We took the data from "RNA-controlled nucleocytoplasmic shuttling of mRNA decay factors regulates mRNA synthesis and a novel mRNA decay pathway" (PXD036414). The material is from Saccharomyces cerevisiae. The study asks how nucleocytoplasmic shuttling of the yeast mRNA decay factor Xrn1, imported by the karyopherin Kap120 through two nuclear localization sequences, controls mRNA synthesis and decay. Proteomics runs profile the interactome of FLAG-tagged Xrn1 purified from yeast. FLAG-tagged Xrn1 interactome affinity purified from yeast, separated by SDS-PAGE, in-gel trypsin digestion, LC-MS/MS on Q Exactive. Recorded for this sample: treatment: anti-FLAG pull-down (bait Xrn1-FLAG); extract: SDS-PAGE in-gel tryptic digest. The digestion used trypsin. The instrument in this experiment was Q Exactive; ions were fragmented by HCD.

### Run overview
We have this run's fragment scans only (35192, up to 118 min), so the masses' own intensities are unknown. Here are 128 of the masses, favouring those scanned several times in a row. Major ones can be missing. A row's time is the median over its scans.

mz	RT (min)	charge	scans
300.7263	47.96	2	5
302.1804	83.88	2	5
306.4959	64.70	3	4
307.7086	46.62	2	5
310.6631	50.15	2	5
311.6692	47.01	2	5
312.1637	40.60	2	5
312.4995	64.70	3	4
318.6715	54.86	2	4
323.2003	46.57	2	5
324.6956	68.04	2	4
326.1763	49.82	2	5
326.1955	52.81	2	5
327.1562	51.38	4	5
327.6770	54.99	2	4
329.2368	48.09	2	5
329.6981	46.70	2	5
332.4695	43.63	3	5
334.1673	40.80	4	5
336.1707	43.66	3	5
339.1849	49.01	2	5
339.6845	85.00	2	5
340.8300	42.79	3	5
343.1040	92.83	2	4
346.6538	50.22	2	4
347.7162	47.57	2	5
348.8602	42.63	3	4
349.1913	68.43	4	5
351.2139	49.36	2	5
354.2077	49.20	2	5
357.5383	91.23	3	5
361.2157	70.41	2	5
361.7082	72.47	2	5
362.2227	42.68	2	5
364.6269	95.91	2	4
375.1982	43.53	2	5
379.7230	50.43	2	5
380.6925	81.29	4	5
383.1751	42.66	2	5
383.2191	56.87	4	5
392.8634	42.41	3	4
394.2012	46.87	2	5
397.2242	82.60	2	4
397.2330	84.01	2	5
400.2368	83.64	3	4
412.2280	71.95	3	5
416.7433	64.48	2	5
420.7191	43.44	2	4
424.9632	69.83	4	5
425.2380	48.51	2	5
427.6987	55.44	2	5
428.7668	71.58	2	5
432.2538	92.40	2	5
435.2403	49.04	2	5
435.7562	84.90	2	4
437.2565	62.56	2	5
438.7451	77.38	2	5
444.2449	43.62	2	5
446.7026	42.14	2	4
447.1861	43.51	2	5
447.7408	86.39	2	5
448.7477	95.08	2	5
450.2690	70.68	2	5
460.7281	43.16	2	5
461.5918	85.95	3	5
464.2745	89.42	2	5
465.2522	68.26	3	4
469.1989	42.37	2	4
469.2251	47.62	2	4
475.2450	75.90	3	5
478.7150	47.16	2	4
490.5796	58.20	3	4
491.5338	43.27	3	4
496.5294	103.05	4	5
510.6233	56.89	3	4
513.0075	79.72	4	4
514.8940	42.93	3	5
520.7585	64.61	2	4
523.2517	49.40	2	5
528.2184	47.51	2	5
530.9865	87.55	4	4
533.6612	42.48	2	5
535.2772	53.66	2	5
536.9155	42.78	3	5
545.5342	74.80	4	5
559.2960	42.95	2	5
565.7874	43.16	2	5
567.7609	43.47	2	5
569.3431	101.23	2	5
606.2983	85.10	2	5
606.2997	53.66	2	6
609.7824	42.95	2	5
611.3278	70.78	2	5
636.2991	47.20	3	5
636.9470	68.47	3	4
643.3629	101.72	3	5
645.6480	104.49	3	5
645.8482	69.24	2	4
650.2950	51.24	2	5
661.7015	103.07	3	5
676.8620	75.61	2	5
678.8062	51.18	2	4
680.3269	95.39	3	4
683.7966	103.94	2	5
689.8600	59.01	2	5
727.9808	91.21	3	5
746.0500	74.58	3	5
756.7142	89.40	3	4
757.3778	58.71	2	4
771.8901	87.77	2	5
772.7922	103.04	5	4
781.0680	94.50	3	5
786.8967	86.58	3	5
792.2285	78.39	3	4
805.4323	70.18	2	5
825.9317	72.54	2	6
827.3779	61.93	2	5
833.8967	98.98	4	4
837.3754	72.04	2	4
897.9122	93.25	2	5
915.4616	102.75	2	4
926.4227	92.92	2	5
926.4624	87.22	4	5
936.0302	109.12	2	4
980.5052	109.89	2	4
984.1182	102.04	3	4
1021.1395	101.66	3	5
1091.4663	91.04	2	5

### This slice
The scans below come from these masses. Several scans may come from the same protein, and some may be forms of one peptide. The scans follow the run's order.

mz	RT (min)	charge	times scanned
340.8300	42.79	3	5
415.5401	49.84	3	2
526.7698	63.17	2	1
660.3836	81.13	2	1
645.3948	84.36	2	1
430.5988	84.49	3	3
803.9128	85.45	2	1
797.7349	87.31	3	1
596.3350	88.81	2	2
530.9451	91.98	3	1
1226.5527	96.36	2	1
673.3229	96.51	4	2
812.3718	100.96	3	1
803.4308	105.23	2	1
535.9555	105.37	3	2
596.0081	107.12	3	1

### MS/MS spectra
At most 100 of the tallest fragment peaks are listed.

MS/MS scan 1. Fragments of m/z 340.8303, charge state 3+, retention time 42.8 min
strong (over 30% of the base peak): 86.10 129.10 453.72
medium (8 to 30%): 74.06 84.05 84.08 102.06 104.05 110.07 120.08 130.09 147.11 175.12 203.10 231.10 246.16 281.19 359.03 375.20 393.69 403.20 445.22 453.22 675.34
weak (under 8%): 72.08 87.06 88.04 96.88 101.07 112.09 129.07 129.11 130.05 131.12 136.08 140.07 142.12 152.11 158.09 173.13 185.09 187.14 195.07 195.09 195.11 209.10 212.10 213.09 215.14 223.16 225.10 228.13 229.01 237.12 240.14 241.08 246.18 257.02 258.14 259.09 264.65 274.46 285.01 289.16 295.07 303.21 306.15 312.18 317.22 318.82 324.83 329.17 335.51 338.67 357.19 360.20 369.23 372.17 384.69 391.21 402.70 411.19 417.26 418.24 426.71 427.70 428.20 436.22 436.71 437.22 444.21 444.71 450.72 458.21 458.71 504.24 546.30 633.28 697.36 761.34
Candidates:
* MKQEEEAR | strong
Protein: RNA polymerase-associated protein CTR9 (CTR9, P89105)
Matched peaks: imm. E-H2O = 84.05; imm. K-NH3 = 84.08; imm. Q = 101.07; imm. E = 102.06; imm. M = 104.05; imm. R-NH3 = 112.09; imm. R = 129.11; y1-NH3 = 158.09; y1 = 175.12; y2 = 246.16; y3-H2O = 357.19; y6-H2O^2+ = 372.17; y3 = 375.20; y7-H2O^2+ = 436.22; y7-NH3^2+ = 436.71; y7^2+ = 445.22; y4 = 504.24; y5 = 633.28; y6 = 761.34

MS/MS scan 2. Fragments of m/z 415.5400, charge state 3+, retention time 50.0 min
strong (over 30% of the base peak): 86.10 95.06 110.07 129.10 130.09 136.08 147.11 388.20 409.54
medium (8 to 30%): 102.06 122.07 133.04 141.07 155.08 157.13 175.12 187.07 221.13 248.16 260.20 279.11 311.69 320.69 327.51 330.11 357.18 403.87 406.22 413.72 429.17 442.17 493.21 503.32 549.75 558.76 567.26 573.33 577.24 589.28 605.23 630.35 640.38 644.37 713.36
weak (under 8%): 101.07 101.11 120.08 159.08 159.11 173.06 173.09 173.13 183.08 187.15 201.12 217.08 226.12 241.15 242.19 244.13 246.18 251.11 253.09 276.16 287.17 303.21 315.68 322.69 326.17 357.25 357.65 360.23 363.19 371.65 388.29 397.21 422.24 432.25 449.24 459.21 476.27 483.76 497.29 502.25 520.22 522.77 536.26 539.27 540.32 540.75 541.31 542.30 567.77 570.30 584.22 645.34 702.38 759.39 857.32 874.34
Candidates:
* EAM(ox)AISEHNVK | strong
Protein: RNA polymerase-associated protein CTR9 (CTR9, P89105)
Matched peaks: imm. L/I = 86.10; imm. K = 101.11; a1 = 102.06; imm. H = 110.07; y1-H2O = 129.10; y1-NH3 = 130.09; y1 = 147.11; a2 = 173.09; b2-H2O = 183.08; y2 = 246.18; b3-H2O = 330.11; y6^2+ = 357.18; y3 = 360.23; precursor-H2O^3+ = 409.54; y7^2+ = 413.72; y8^2+ = 449.24; y4 = 497.29; y9^2+ = 522.77; b10^2+ = 549.75; y6 = 713.36
Likely co-fragmented peptide: ADAPIDTK (2+, m/z 415.72): b2 = 187.07; y2 = 248.16; y3 = 363.19; y5 = 573.33; y6 = 644.37; y7 = 759.39

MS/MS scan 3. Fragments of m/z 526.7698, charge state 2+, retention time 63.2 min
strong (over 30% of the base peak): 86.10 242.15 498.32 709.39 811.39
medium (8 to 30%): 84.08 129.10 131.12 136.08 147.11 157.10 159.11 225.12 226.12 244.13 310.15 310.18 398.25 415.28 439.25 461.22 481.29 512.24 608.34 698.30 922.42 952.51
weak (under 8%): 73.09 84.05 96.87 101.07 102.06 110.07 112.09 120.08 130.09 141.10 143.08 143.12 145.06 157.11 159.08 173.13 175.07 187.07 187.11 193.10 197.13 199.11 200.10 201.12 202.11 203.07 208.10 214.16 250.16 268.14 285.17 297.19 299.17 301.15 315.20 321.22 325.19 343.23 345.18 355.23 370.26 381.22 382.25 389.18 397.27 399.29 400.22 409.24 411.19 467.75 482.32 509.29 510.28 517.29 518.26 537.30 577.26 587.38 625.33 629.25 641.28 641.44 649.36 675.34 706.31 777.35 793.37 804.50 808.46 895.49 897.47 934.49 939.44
Candidates:
* IQLGETTM(diox)K | strong
Protein: RNA polymerase-associated protein CTR9 (CTR9, P89105)
Matched peaks: imm. E-H2O = 84.05; imm. K-NH3 = 84.08; imm. L/I = 86.10; imm. Q = 101.07; imm. E = 102.06; y1-H2O = 129.10; y1-NH3 = 130.09; y1 = 147.11; a2 = 214.16; b2-NH3 = 225.12; b2 = 242.15; QLG internal = 299.17; b3 = 355.23; y3 = 411.19; y8-H2O^2+ = 461.22; y4 = 512.24; y5 = 641.28; y6 = 698.30; y7-H2O = 793.37; y7 = 811.39; y8-NH3 = 922.42

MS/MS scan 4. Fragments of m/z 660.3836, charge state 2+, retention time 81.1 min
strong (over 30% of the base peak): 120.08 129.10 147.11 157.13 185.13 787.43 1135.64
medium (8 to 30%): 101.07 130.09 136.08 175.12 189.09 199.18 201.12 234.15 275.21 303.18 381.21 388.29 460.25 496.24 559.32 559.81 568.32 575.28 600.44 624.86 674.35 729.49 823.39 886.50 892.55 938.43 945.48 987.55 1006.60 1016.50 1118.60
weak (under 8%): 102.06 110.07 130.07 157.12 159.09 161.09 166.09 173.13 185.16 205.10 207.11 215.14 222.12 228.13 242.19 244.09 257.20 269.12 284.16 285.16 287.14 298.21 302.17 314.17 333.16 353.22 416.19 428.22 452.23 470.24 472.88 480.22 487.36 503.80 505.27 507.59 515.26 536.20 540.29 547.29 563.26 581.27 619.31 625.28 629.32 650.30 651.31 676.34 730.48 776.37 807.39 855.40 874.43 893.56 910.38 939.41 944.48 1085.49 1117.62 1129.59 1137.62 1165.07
Candidates:
* AIENYELVLKK | very strong
Protein: RNA polymerase-associated protein CTR9 (CTR9, P89105)
Matched peaks: imm. E = 102.06; y1-H2O = 129.10; y1-NH3 = 130.09; imm. Y = 136.08; y1 = 147.11; a2 = 157.13; b2 = 185.13; LK internal = 242.19; EN internal = 244.09; y2-H2O = 257.20; y2 = 275.21; b3 = 314.17; y3 = 388.29; b4 = 428.22; y4 = 487.36; y8^2+ = 503.80; YELV internal = 505.27; y9-H2O^2+ = 559.32; y9-NH3^2+ = 559.81; y9^2+ = 568.32; y5 = 600.44; y10^2+ = 624.86; y6 = 729.49; y7 = 892.55; y8 = 1006.60; y9-H2O = 1117.62; y9-NH3 = 1118.60; y9 = 1135.64

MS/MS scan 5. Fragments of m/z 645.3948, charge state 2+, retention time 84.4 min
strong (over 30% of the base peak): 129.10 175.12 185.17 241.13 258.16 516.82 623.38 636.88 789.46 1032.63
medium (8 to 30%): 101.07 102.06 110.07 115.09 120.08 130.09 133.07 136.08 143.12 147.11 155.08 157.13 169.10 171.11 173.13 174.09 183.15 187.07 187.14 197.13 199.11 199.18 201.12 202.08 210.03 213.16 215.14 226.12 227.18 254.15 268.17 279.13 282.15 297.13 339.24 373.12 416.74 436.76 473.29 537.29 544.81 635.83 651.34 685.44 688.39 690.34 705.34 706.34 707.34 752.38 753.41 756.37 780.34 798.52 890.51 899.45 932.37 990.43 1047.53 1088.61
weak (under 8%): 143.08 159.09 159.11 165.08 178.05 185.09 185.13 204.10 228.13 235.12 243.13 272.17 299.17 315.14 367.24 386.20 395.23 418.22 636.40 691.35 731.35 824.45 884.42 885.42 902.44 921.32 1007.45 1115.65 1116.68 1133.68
Candidates:
* TRPHILNLLGR | very strong
Protein: RNA polymerase-associated protein CTR9 (CTR9, P89105)
Matched peaks: imm. H = 110.07; y1 = 175.12; b2-NH3 = 241.13; b2 = 258.16; b7^2+ = 416.74; b8^2+ = 473.29; y9^2+ = 516.82; precursor-H2O^2+ = 636.40; precursor-NH3^2+ = 636.88; y6 = 685.44; y7 = 798.52; y9 = 1032.63

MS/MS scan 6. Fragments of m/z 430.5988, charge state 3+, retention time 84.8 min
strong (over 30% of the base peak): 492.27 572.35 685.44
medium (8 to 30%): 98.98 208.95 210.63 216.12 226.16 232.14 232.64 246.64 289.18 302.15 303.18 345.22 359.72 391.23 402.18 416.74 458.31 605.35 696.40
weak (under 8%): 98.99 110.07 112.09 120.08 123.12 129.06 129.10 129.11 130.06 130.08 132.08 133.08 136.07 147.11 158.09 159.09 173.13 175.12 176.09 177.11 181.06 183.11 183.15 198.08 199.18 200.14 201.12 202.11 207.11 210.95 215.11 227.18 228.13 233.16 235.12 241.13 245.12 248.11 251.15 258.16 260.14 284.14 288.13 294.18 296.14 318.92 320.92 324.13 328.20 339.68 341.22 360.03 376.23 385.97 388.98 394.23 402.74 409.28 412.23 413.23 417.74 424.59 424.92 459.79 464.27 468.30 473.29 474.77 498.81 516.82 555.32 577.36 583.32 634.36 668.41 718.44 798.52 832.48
The same neutral mass as scan 5, in a different charge state and at about the same time. Shared peaks include scan 5's b2, b7^2+, b8^2+, y1, y6, y7 and y9^2+.
Candidates:
* TRPHILNLLGR | very strong
Protein: RNA polymerase-associated protein CTR9 (CTR9, P89105)
Matched peaks: imm. H = 110.07; imm. R-NH3 = 112.09; y1-NH3 = 158.09; y1 = 175.12; IL-CO internal = 199.18; LN-CO internal = 200.14; y2-NH3 = 215.11; IL internal = 227.18; LN internal = 228.13; y2 = 232.14; b2-NH3 = 241.13; b4^2+ = 246.64; HI internal = 251.15; b2 = 258.16; b5^2+ = 303.18; y3-NH3 = 328.20; ILN internal = 341.22; y3 = 345.22; b6^2+ = 359.72; b7^2+ = 416.74; precursor-H2O^3+ = 424.59; precursor-NH3^3+ = 424.92; y4 = 458.31; a4 = 464.27; y8^2+ = 468.30; b8^2+ = 473.29; b4 = 492.27; y9^2+ = 516.82; y5-NH3 = 555.32; y5 = 572.35; a5 = 577.36; b5 = 605.35; y6-NH3 = 668.41; y6 = 685.44; b6 = 718.44; y7 = 798.52; b7 = 832.48

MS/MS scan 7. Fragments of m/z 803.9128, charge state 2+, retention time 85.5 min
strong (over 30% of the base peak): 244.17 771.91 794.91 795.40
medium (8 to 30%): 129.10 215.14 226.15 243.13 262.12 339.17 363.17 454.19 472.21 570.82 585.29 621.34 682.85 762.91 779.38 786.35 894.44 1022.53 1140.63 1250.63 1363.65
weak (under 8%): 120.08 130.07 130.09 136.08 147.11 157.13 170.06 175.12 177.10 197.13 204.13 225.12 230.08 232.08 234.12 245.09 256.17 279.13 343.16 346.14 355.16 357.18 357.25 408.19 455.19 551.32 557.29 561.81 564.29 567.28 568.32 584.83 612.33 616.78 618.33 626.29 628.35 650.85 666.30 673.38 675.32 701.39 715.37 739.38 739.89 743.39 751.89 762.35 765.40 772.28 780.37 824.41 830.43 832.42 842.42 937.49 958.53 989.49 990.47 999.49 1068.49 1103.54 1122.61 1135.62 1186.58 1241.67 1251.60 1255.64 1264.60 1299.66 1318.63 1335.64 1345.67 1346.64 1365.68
Candidates:
* ELNDLKEFNM(ox)IPK | very strong
Protein: RNA polymerase-associated protein CTR9 (CTR9, P89105)
Matched peaks: imm. F = 120.08; y1-H2O = 129.10; y1-NH3 = 130.09; y1 = 147.11; a2 = 215.14; b2-H2O = 225.12; y2-H2O = 226.15; ND internal = 230.08; FN-CO internal = 234.12; b2 = 243.13; y2 = 244.17; FN internal = 262.12; b3-H2O = 339.17; LND internal = 343.16; b3 = 357.18; y3 = 357.25; b4-H2O = 454.19; b4 = 472.21; a5 = 557.29; b5-H2O = 567.28; y9^2+ = 568.32; b5 = 585.29; b10-H2O^2+ = 616.78; y5 = 618.33; y11-CH4SO^2+ = 650.85; y11^2+ = 682.85; y12^2+ = 739.38; y6 = 765.40; precursor-CH4SO^2+ = 771.91; precursor-H2O^2+ = 794.91; precursor-NH3^2+ = 795.40; b7-H2O = 824.41; b7 = 842.42; y7 = 894.44; b8 = 989.49; y8 = 1022.53; b9 = 1103.54; y9 = 1135.62; b10-CH4SO = 1186.58; b11-CH4SO = 1299.66; b11-NH3 = 1346.64; b11 = 1363.65

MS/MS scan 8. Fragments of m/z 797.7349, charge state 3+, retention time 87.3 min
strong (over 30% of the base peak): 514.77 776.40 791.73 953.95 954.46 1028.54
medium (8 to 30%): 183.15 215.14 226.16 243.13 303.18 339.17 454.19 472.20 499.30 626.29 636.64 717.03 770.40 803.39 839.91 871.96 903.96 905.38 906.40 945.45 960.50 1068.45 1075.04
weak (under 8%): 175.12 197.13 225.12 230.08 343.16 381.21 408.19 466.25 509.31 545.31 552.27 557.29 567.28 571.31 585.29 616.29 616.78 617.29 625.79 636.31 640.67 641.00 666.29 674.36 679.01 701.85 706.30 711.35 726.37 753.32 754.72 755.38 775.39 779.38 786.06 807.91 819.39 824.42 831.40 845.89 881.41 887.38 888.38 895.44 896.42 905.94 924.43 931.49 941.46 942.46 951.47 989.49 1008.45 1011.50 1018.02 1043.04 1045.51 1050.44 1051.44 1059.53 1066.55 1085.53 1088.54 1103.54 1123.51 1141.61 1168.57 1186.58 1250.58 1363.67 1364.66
Compared with scan 7, this peptide measures about 784.37 Da heavier. Shared peaks include that scan's b2, b4, b5, b8, b9 and b11. Moved by the same mass, divided by the ion's charge: that scan's y1 to 931.49 (y7 here), y2 to 1028.54 (y8 here), y3 to 1141.61 (y9 here), y9^2+ to 960.50 (y15^2+ here), y11^2+ to 1075.04 (y17^2+ here).
Candidates:
* ELNDLKEFNM(ox)IPKEELEQR | very strong
Protein: RNA polymerase-associated protein CTR9 (CTR9, P89105)
Matched peaks: y1 = 175.12; a2 = 215.14; b2-H2O = 225.12; PK internal = 226.16; ND internal = 230.08; b2 = 243.13; y2 = 303.18; b3-H2O = 339.17; LND internal = 343.16; b4-H2O = 454.19; y7^2+ = 466.25; b4 = 472.20; y8^2+ = 514.77; y4 = 545.31; b9^2+ = 552.27; a5 = 557.29; b5-H2O = 567.28; y9^2+ = 571.31; b5 = 585.29; b10-H2O^2+ = 616.78; b10-NH3^2+ = 617.29; b10^2+ = 625.79; b10^2+ isotope = 626.29; y10-NH3^2+ = 636.31; y5 = 674.36; y16^3+ = 679.01; y11^2+ = 701.85; y17^3+ = 717.03; PKEELE internal = 726.37; y18^3+ = 754.72; y12^2+ = 775.39; precursor-CH4SO^3+ = 776.40; precursor-H2O^3+ = 791.73; y6 = 803.39; y13-CH4SO^2+ = 807.91; b7-H2O = 824.42; y13-NH3^2+ = 831.40; y13^2+ = 839.91; y14-CH4SO^2+ = 871.96; y14-NH3^2+ = 895.44; y14^2+ = 903.96; y7 = 931.49; y15^2+ = 960.50; b8 = 989.49; y8-NH3 = 1011.50; y16^2+ = 1018.02; y8 = 1028.54; y17-CH4SO^2+ = 1043.04; y17^2+ = 1075.04; b9-H2O = 1085.53; b9 = 1103.54; y9 = 1141.61; b10-CH4SO = 1186.58; b10 = 1250.58; b11 = 1363.67; b11 isotope = 1364.66

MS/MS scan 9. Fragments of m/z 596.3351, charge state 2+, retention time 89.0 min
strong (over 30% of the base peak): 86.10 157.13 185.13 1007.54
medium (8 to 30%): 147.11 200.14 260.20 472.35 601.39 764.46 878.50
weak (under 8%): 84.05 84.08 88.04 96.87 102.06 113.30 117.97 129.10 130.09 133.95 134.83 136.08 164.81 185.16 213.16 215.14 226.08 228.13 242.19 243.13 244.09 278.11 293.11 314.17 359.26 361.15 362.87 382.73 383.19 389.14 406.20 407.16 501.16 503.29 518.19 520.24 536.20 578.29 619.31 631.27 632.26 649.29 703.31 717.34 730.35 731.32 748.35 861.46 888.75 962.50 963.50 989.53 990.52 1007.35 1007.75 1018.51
Against scan 4, this peptide measures about 128.10 Da lighter. Recurring here: scan 4's b2, b3 and y1. Moved by the same mass: that scan's y3 to 260.20 (y2 here), y4 to 359.26 (y3 here), y5 to 472.35 (y4 here), y6 to 601.39 (y5 here), y7 to 764.46 (y6 here).
Candidates:
* AIENYELVLK | very strong
Protein: RNA polymerase-associated protein CTR9 (CTR9, P89105)
Matched peaks: imm. E-H2O = 84.05; imm. K-NH3 = 84.08; imm. L/I = 86.10; imm. E = 102.06; y1-H2O = 129.10; y1-NH3 = 130.09; imm. Y = 136.08; y1 = 147.11; a2 = 157.13; b2 = 185.13; LV-CO internal = 185.16; LV internal = 213.16; IE-CO internal = 215.14; EN-H2O internal = 226.08; y2-H2O = 242.19; IE internal = 243.13; EN internal = 244.09; y2 = 260.20; NY internal = 278.11; YE internal = 293.11; b3 = 314.17; y3 = 359.26; y6^2+ = 382.73; ENY-H2O internal = 389.14; YEL internal = 406.20; ENY internal = 407.16; y4 = 472.35; IENY internal = 520.24; ENYE internal = 536.20; y5 = 601.39; y6 = 764.46; y7 = 878.50; y8-H2O = 989.53; y8-NH3 = 990.52; y8 = 1007.54

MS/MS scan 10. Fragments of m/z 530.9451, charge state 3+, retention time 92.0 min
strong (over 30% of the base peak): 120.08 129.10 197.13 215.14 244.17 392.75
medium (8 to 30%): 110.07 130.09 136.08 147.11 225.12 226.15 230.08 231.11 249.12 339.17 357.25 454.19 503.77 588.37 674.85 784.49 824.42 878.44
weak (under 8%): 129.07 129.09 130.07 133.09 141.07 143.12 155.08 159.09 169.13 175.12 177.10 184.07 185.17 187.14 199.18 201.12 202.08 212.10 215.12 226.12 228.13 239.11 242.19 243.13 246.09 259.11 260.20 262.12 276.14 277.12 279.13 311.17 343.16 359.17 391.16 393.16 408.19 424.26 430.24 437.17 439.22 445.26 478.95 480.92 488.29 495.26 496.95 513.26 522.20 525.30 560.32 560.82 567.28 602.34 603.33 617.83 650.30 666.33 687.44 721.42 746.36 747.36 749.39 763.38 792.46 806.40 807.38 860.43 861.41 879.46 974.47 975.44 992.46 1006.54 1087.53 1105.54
Against scan 7, this peptide measures about 16.00 Da lighter. Shared peaks include that scan's b2, y1, y2 and y3. Shifted by that mass, divided by the ion's charge: scan 7's y5 to 602.34, y6 to 749.39, y7 to 878.44, y8 to 1006.54, y9^2+ to 560.32.
Candidates:
* ELNDLKEFNMIPK | very strong
Protein: RNA polymerase-associated protein CTR9 (CTR9, P89105)
Matched peaks: imm. F = 120.08; y1-H2O = 129.10; y1-NH3 = 130.09; y1 = 147.11; ND-CO internal = 202.08; a2 = 215.14; b2-H2O = 225.12; y2-H2O = 226.15; LN internal = 228.13; ND internal = 230.08; LK internal = 242.19; b2 = 243.13; y2 = 244.17; NM internal = 246.09; EF-CO internal = 249.12; EF-H2O internal = 259.11; FN internal = 262.12; EF internal = 277.12; b3-H2O = 339.17; LND internal = 343.16; y3 = 357.25; NMI internal = 359.17; EFN internal = 391.16; b4-H2O = 454.19; y4 = 488.29; y8-NH3^2+ = 495.26; y8^2+ = 503.77; EFNM internal = 522.20; y9^2+ = 560.32; y9^2+ isotope = 560.82; b5-H2O = 567.28; y5 = 602.34; y10^2+ = 617.83; y11-NH3^2+ = 666.33; y11^2+ = 674.85; y6 = 749.39; b7-H2O = 824.42; y7-H2O = 860.43; y7 = 878.44; y8 = 1006.54

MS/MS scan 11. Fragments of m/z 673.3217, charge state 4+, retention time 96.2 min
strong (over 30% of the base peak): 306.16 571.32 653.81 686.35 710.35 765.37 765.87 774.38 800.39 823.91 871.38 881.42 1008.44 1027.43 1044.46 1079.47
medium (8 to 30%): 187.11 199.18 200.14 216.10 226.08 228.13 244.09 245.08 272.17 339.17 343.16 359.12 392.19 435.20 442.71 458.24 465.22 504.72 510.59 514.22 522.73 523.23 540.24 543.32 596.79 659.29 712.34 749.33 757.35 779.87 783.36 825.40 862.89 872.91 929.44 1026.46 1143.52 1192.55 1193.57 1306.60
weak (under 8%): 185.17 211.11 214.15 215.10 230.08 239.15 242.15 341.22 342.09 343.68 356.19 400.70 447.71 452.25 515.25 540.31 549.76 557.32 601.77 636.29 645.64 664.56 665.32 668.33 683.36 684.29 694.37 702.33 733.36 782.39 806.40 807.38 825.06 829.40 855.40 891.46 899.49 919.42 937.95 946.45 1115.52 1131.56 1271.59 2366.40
Candidates:
* VRDSLDNEDVQLNLAHC(cam)YLEMR | very strong
Protein: RNA polymerase-associated protein CTR9 (CTR9, P89105)
Matched peaks: DV-CO internal = 187.11; VQ-CO internal = 200.14; QL-CO internal = 214.15; DV internal = 215.10; NE-CO internal = 216.10; NE-H2O internal = 226.08; VQ internal = 228.13; DN internal = 230.08; b2-NH3 = 239.15; QL internal = 242.15; NE internal = 244.09; ED internal = 245.08; y2 = 306.16; VQL internal = 341.22; LDN internal = 343.16; b6^2+ = 343.68; QLN internal = 356.19; DNE internal = 359.12; b7-NH3^2+ = 392.19; b7^2+ = 400.70; y3 = 435.20; b4 = 458.24; b8^2+ = 465.22; y7^2+ = 504.72; b9-NH3^2+ = 514.22; b9^2+ = 522.73; b9^2+ isotope = 523.23; y8^2+ = 540.24; a5 = 543.32; b5 = 571.32; y9^2+ = 596.79; b11^2+ = 636.29; y10^2+ = 653.81; b6-H2O = 668.33; b6 = 686.35; y11^2+ = 710.35; y12-H2O^2+ = 765.37; y12-NH3^2+ = 765.87; y12^2+ = 774.38; b7-H2O = 782.39; b7-NH3 = 783.36; b7 = 800.39; b14^2+ = 806.40; y13^2+ = 823.91; y6 = 871.38; y14-NH3^2+ = 872.91; y14^2+ = 881.42; b8 = 929.44; y7 = 1008.44; b9-H2O = 1026.46; b9-NH3 = 1027.43; b9 = 1044.46; y8 = 1079.47; b10 = 1143.52; y9 = 1192.55; b11 = 1271.59; y10 = 1306.60

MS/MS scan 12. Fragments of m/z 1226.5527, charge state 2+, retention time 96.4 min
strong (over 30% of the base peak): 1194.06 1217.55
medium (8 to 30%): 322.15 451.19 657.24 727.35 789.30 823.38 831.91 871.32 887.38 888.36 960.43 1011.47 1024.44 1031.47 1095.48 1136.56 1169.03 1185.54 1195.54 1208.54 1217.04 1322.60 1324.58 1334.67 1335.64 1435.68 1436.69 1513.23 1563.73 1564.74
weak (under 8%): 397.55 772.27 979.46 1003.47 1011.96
Candidates:
* DSLDNEDVQLNLAHC(cam)YLEM(ox)R isolated at M+1 | very strong
Protein: RNA polymerase-associated protein CTR9 (CTR9, P89105)
Matched peaks: y2 = 322.15; y3 = 451.19; b6-NH3 = 657.24; y5 = 727.35; b7-NH3 = 772.27; b7 = 789.30; y13-NH3^2+ = 823.38; y13^2+ = 831.91; b8-NH3 = 871.32; y6 = 887.38; b8 = 888.36; y7-CH4SO = 960.43; y7 = 1024.44; y8 = 1095.48; precursor-CH4SO^2+ = 1194.06; y9 = 1208.54; precursor-H2O^2+ = 1217.04; precursor-NH3^2+ = 1217.55; y10 = 1322.60; y11 = 1435.68; y11 isotope = 1436.69; y12 = 1563.73; b14 = 1564.74

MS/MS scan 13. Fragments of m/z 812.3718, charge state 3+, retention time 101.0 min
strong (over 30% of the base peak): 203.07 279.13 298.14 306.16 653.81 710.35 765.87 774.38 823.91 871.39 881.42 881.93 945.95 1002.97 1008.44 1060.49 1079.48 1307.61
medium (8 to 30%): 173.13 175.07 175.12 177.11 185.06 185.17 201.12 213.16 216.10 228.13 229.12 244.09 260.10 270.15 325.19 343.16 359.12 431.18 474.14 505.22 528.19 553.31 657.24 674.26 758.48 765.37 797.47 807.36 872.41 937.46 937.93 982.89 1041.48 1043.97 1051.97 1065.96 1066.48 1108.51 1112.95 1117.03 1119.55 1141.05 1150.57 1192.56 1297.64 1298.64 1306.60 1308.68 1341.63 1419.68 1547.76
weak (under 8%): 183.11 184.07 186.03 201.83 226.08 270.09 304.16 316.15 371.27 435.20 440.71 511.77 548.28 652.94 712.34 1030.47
Compared with scan 11, this peptide measures about 255.16 Da lighter. The peaks in common include scan 11's y8, y9, y10, y10^2+, y11^2+, y12^2+, y13^2+ and y14^2+. Moved by the same mass: that scan's b4 to 203.07 (b2 here), b5 to 316.15 (b3 here), b6 to 431.18 (b4 here), b8 to 674.26 (b6 here).
Candidates:
* DSLDNEDVQLNLAHC(cam)YLEMR | very strong
Protein: RNA polymerase-associated protein CTR9 (CTR9, P89105)
Matched peaks: SL-CO internal = 173.13; a2 = 175.07; y1 = 175.12; SL-H2O internal = 183.11; b2-H2O = 185.06; SL internal = 201.12; b2 = 203.07; NE-CO internal = 216.10; NE-H2O internal = 226.08; VQ internal = 228.13; LD internal = 229.12; NE internal = 244.09; b3-H2O = 298.14; y2 = 306.16; b3 = 316.15; LDN internal = 343.16; DNE internal = 359.12; b4 = 431.18; y3 = 435.20; DNED internal = 474.14; b5-NH3 = 528.19; y4 = 548.28; y10^2+ = 653.81; b6-NH3 = 657.24; b6 = 674.26; y11^2+ = 710.35; y12-H2O^2+ = 765.37; y12-NH3^2+ = 765.87; y12^2+ = 774.38; y13^2+ = 823.91; y6 = 871.39; y14^2+ = 881.42; y14^2+ isotope = 881.93; y15^2+ = 945.95; y16^2+ = 1002.97; y7 = 1008.44; y17-NH3^2+ = 1051.97; y17^2+ = 1060.49; y8 = 1079.48; y18-NH3^2+ = 1108.51; y18^2+ = 1117.03; y9 = 1192.56; y10 = 1306.60; y10 isotope = 1307.61; y11 = 1419.68; y12 = 1547.76

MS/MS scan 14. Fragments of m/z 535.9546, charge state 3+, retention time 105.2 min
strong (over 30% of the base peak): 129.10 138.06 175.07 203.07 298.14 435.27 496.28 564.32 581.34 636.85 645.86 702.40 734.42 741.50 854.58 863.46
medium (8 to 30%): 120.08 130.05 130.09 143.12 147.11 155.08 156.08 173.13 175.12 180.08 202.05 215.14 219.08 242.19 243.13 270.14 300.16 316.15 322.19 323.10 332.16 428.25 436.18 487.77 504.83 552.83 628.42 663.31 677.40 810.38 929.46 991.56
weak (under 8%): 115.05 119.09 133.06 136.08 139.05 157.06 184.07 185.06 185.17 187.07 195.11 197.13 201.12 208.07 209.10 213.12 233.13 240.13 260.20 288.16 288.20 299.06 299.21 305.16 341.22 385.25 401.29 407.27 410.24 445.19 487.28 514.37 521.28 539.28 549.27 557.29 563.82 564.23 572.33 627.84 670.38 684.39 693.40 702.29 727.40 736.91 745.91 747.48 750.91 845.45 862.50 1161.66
Candidates:
* DSLEGLKEGLELFR | very strong
Protein: RNA polymerase-associated protein CTR9 (CTR9, P89105)
Matched peaks: imm. F = 120.08; SL-CO internal = 173.13; a2 = 175.07; y1 = 175.12; b2-H2O = 185.06; EG internal = 187.07; SL internal = 201.12; b2 = 203.07; LE-CO internal = 215.14; LK internal = 242.19; LE internal = 243.13; a3 = 288.16; b3-H2O = 298.14; GLK internal = 299.21; LEG internal = 300.16; y2-NH3 = 305.16; b3 = 316.15; y2 = 322.19; EGLK internal = 428.25; y3 = 435.27; b4 = 445.19; y8-H2O^2+ = 487.28; y8-NH3^2+ = 487.77; y8^2+ = 496.28; y9^2+ = 552.83; y4 = 564.32; y10-H2O^2+ = 572.33; y10^2+ = 581.34; y11-H2O^2+ = 636.85; y11^2+ = 645.86; y5 = 677.40; y12-H2O^2+ = 693.40; y12^2+ = 702.40; y6 = 734.42; y13-H2O^2+ = 736.91; y13^2+ = 745.91; y7-H2O = 845.45; y7 = 863.46; b9 = 929.46; y8 = 991.56; y10 = 1161.66

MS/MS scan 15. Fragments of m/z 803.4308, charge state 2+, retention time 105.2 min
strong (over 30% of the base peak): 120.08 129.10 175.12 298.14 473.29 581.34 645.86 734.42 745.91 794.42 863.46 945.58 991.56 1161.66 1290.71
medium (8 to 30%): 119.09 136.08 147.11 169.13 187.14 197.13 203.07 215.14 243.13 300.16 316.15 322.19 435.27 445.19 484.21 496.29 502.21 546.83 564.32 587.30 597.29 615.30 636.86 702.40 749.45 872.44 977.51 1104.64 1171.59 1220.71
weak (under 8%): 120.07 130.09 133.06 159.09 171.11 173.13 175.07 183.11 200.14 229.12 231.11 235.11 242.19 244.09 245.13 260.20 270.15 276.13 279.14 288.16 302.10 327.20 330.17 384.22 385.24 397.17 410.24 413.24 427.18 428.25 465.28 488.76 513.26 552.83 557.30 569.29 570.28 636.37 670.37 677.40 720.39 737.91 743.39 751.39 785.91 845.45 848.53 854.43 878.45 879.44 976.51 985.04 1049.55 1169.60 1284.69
The same neutral mass as scan 14, in a different charge state and at about the same time. The peaks in common include that scan's y8, y8^2+, y9^2+, y10, y10^2+, y11^2+, y12^2+ and y13^2+.
Candidates:
* DSLEGLKEGLELFR | very strong
Protein: RNA polymerase-associated protein CTR9 (CTR9, P89105)
Matched peaks: imm. F = 120.08; GL internal = 171.11; a2 = 175.07; y1 = 175.12; b2 = 203.07; LE-CO internal = 215.14; LK internal = 242.19; LE internal = 243.13; a3 = 288.16; b3-H2O = 298.14; LEG internal = 300.16; b3 = 316.15; y2 = 322.19; SLE internal = 330.17; LEGL internal = 413.24; b4-H2O = 427.18; EGLK internal = 428.25; y3 = 435.27; b4 = 445.19; b5-H2O = 484.21; y8^2+ = 496.29; b5 = 502.21; b10-NH3^2+ = 513.26; y9^2+ = 552.83; y4 = 564.32; y10^2+ = 581.34; a6 = 587.30; b6-H2O = 597.29; b6 = 615.30; y11-H2O^2+ = 636.86; y11^2+ = 645.86; y5 = 677.40; y12^2+ = 702.40; y6 = 734.42; b7 = 743.39; y13^2+ = 745.91; precursor-H2O^2+ = 794.42; y7-H2O = 845.45; b8-H2O = 854.43; y7 = 863.46; b8 = 872.44; y8 = 991.56; y9 = 1104.64; y10 = 1161.66; b11 = 1171.59; y11 = 1290.71

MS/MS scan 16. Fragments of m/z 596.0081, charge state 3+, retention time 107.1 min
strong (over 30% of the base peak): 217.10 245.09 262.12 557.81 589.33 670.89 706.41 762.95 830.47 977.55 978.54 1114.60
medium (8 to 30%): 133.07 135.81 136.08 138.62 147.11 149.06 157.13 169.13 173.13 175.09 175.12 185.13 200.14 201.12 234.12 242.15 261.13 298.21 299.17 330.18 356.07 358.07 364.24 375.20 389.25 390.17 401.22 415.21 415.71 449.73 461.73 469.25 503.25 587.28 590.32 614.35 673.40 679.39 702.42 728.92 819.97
Candidates:
* FNIALLHFQIAETLR | very strong
Protein: RNA polymerase-associated protein CTR9 (CTR9, P89105)
Matched peaks: IA-CO internal = 157.13; y1 = 175.12; IA internal = 185.13; a2 = 234.12; QI internal = 242.15; b2-NH3 = 245.09; b2 = 262.12; IAL internal = 298.21; NIA internal = 299.17; LLH internal = 364.24; b3 = 375.20; y3 = 389.25; y9^2+ = 557.81; y5 = 589.33; precursor-NH3^3+ = 590.32; y10^2+ = 614.35; y11^2+ = 670.89; y6 = 702.42; y12^2+ = 706.41; y13^2+ = 762.95; y14^2+ = 819.97; y7 = 830.47; y8 = 977.55; y9 = 1114.60

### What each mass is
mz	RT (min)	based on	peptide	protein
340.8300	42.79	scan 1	MKQEEEAR	CTR9
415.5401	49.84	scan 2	EAM(ox)AISEHNVK	CTR9
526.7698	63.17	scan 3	IQLGETTM(diox)K	CTR9
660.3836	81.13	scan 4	AIENYELVLKK	CTR9
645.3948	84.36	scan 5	TRPHILNLLGR	CTR9
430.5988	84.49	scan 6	TRPHILNLLGR	CTR9
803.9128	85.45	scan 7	ELNDLKEFNM(ox)IPK	CTR9
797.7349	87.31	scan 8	ELNDLKEFNM(ox)IPKEELEQR	CTR9
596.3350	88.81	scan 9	AIENYELVLK	CTR9
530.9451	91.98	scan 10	ELNDLKEFNMIPK	CTR9
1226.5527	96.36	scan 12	DSLDNEDVQLNLAHC(cam)YLEM(ox)R isolated at M+1	CTR9
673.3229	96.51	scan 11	VRDSLDNEDVQLNLAHC(cam)YLEMR	CTR9
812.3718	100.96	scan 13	DSLDNEDVQLNLAHC(cam)YLEMR	CTR9
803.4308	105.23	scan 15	DSLEGLKEGLELFR	CTR9
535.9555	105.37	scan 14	DSLEGLKEGLELFR	CTR9
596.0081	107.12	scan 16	FNIALLHFQIAETLR	CTR9

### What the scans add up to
- Scans 1, 2, 3, 4, 5, 6, 7, 8, 9, 10, 11, 12, 13, 14, 15 and 16: 12 peptides of RNA polymerase-associated protein CTR9 (CTR9, P89105). These scans cover residues 724-745, 750-760, 766-776, 820-834, 848-889, 928-935 and 961-971 of its 1077 residues.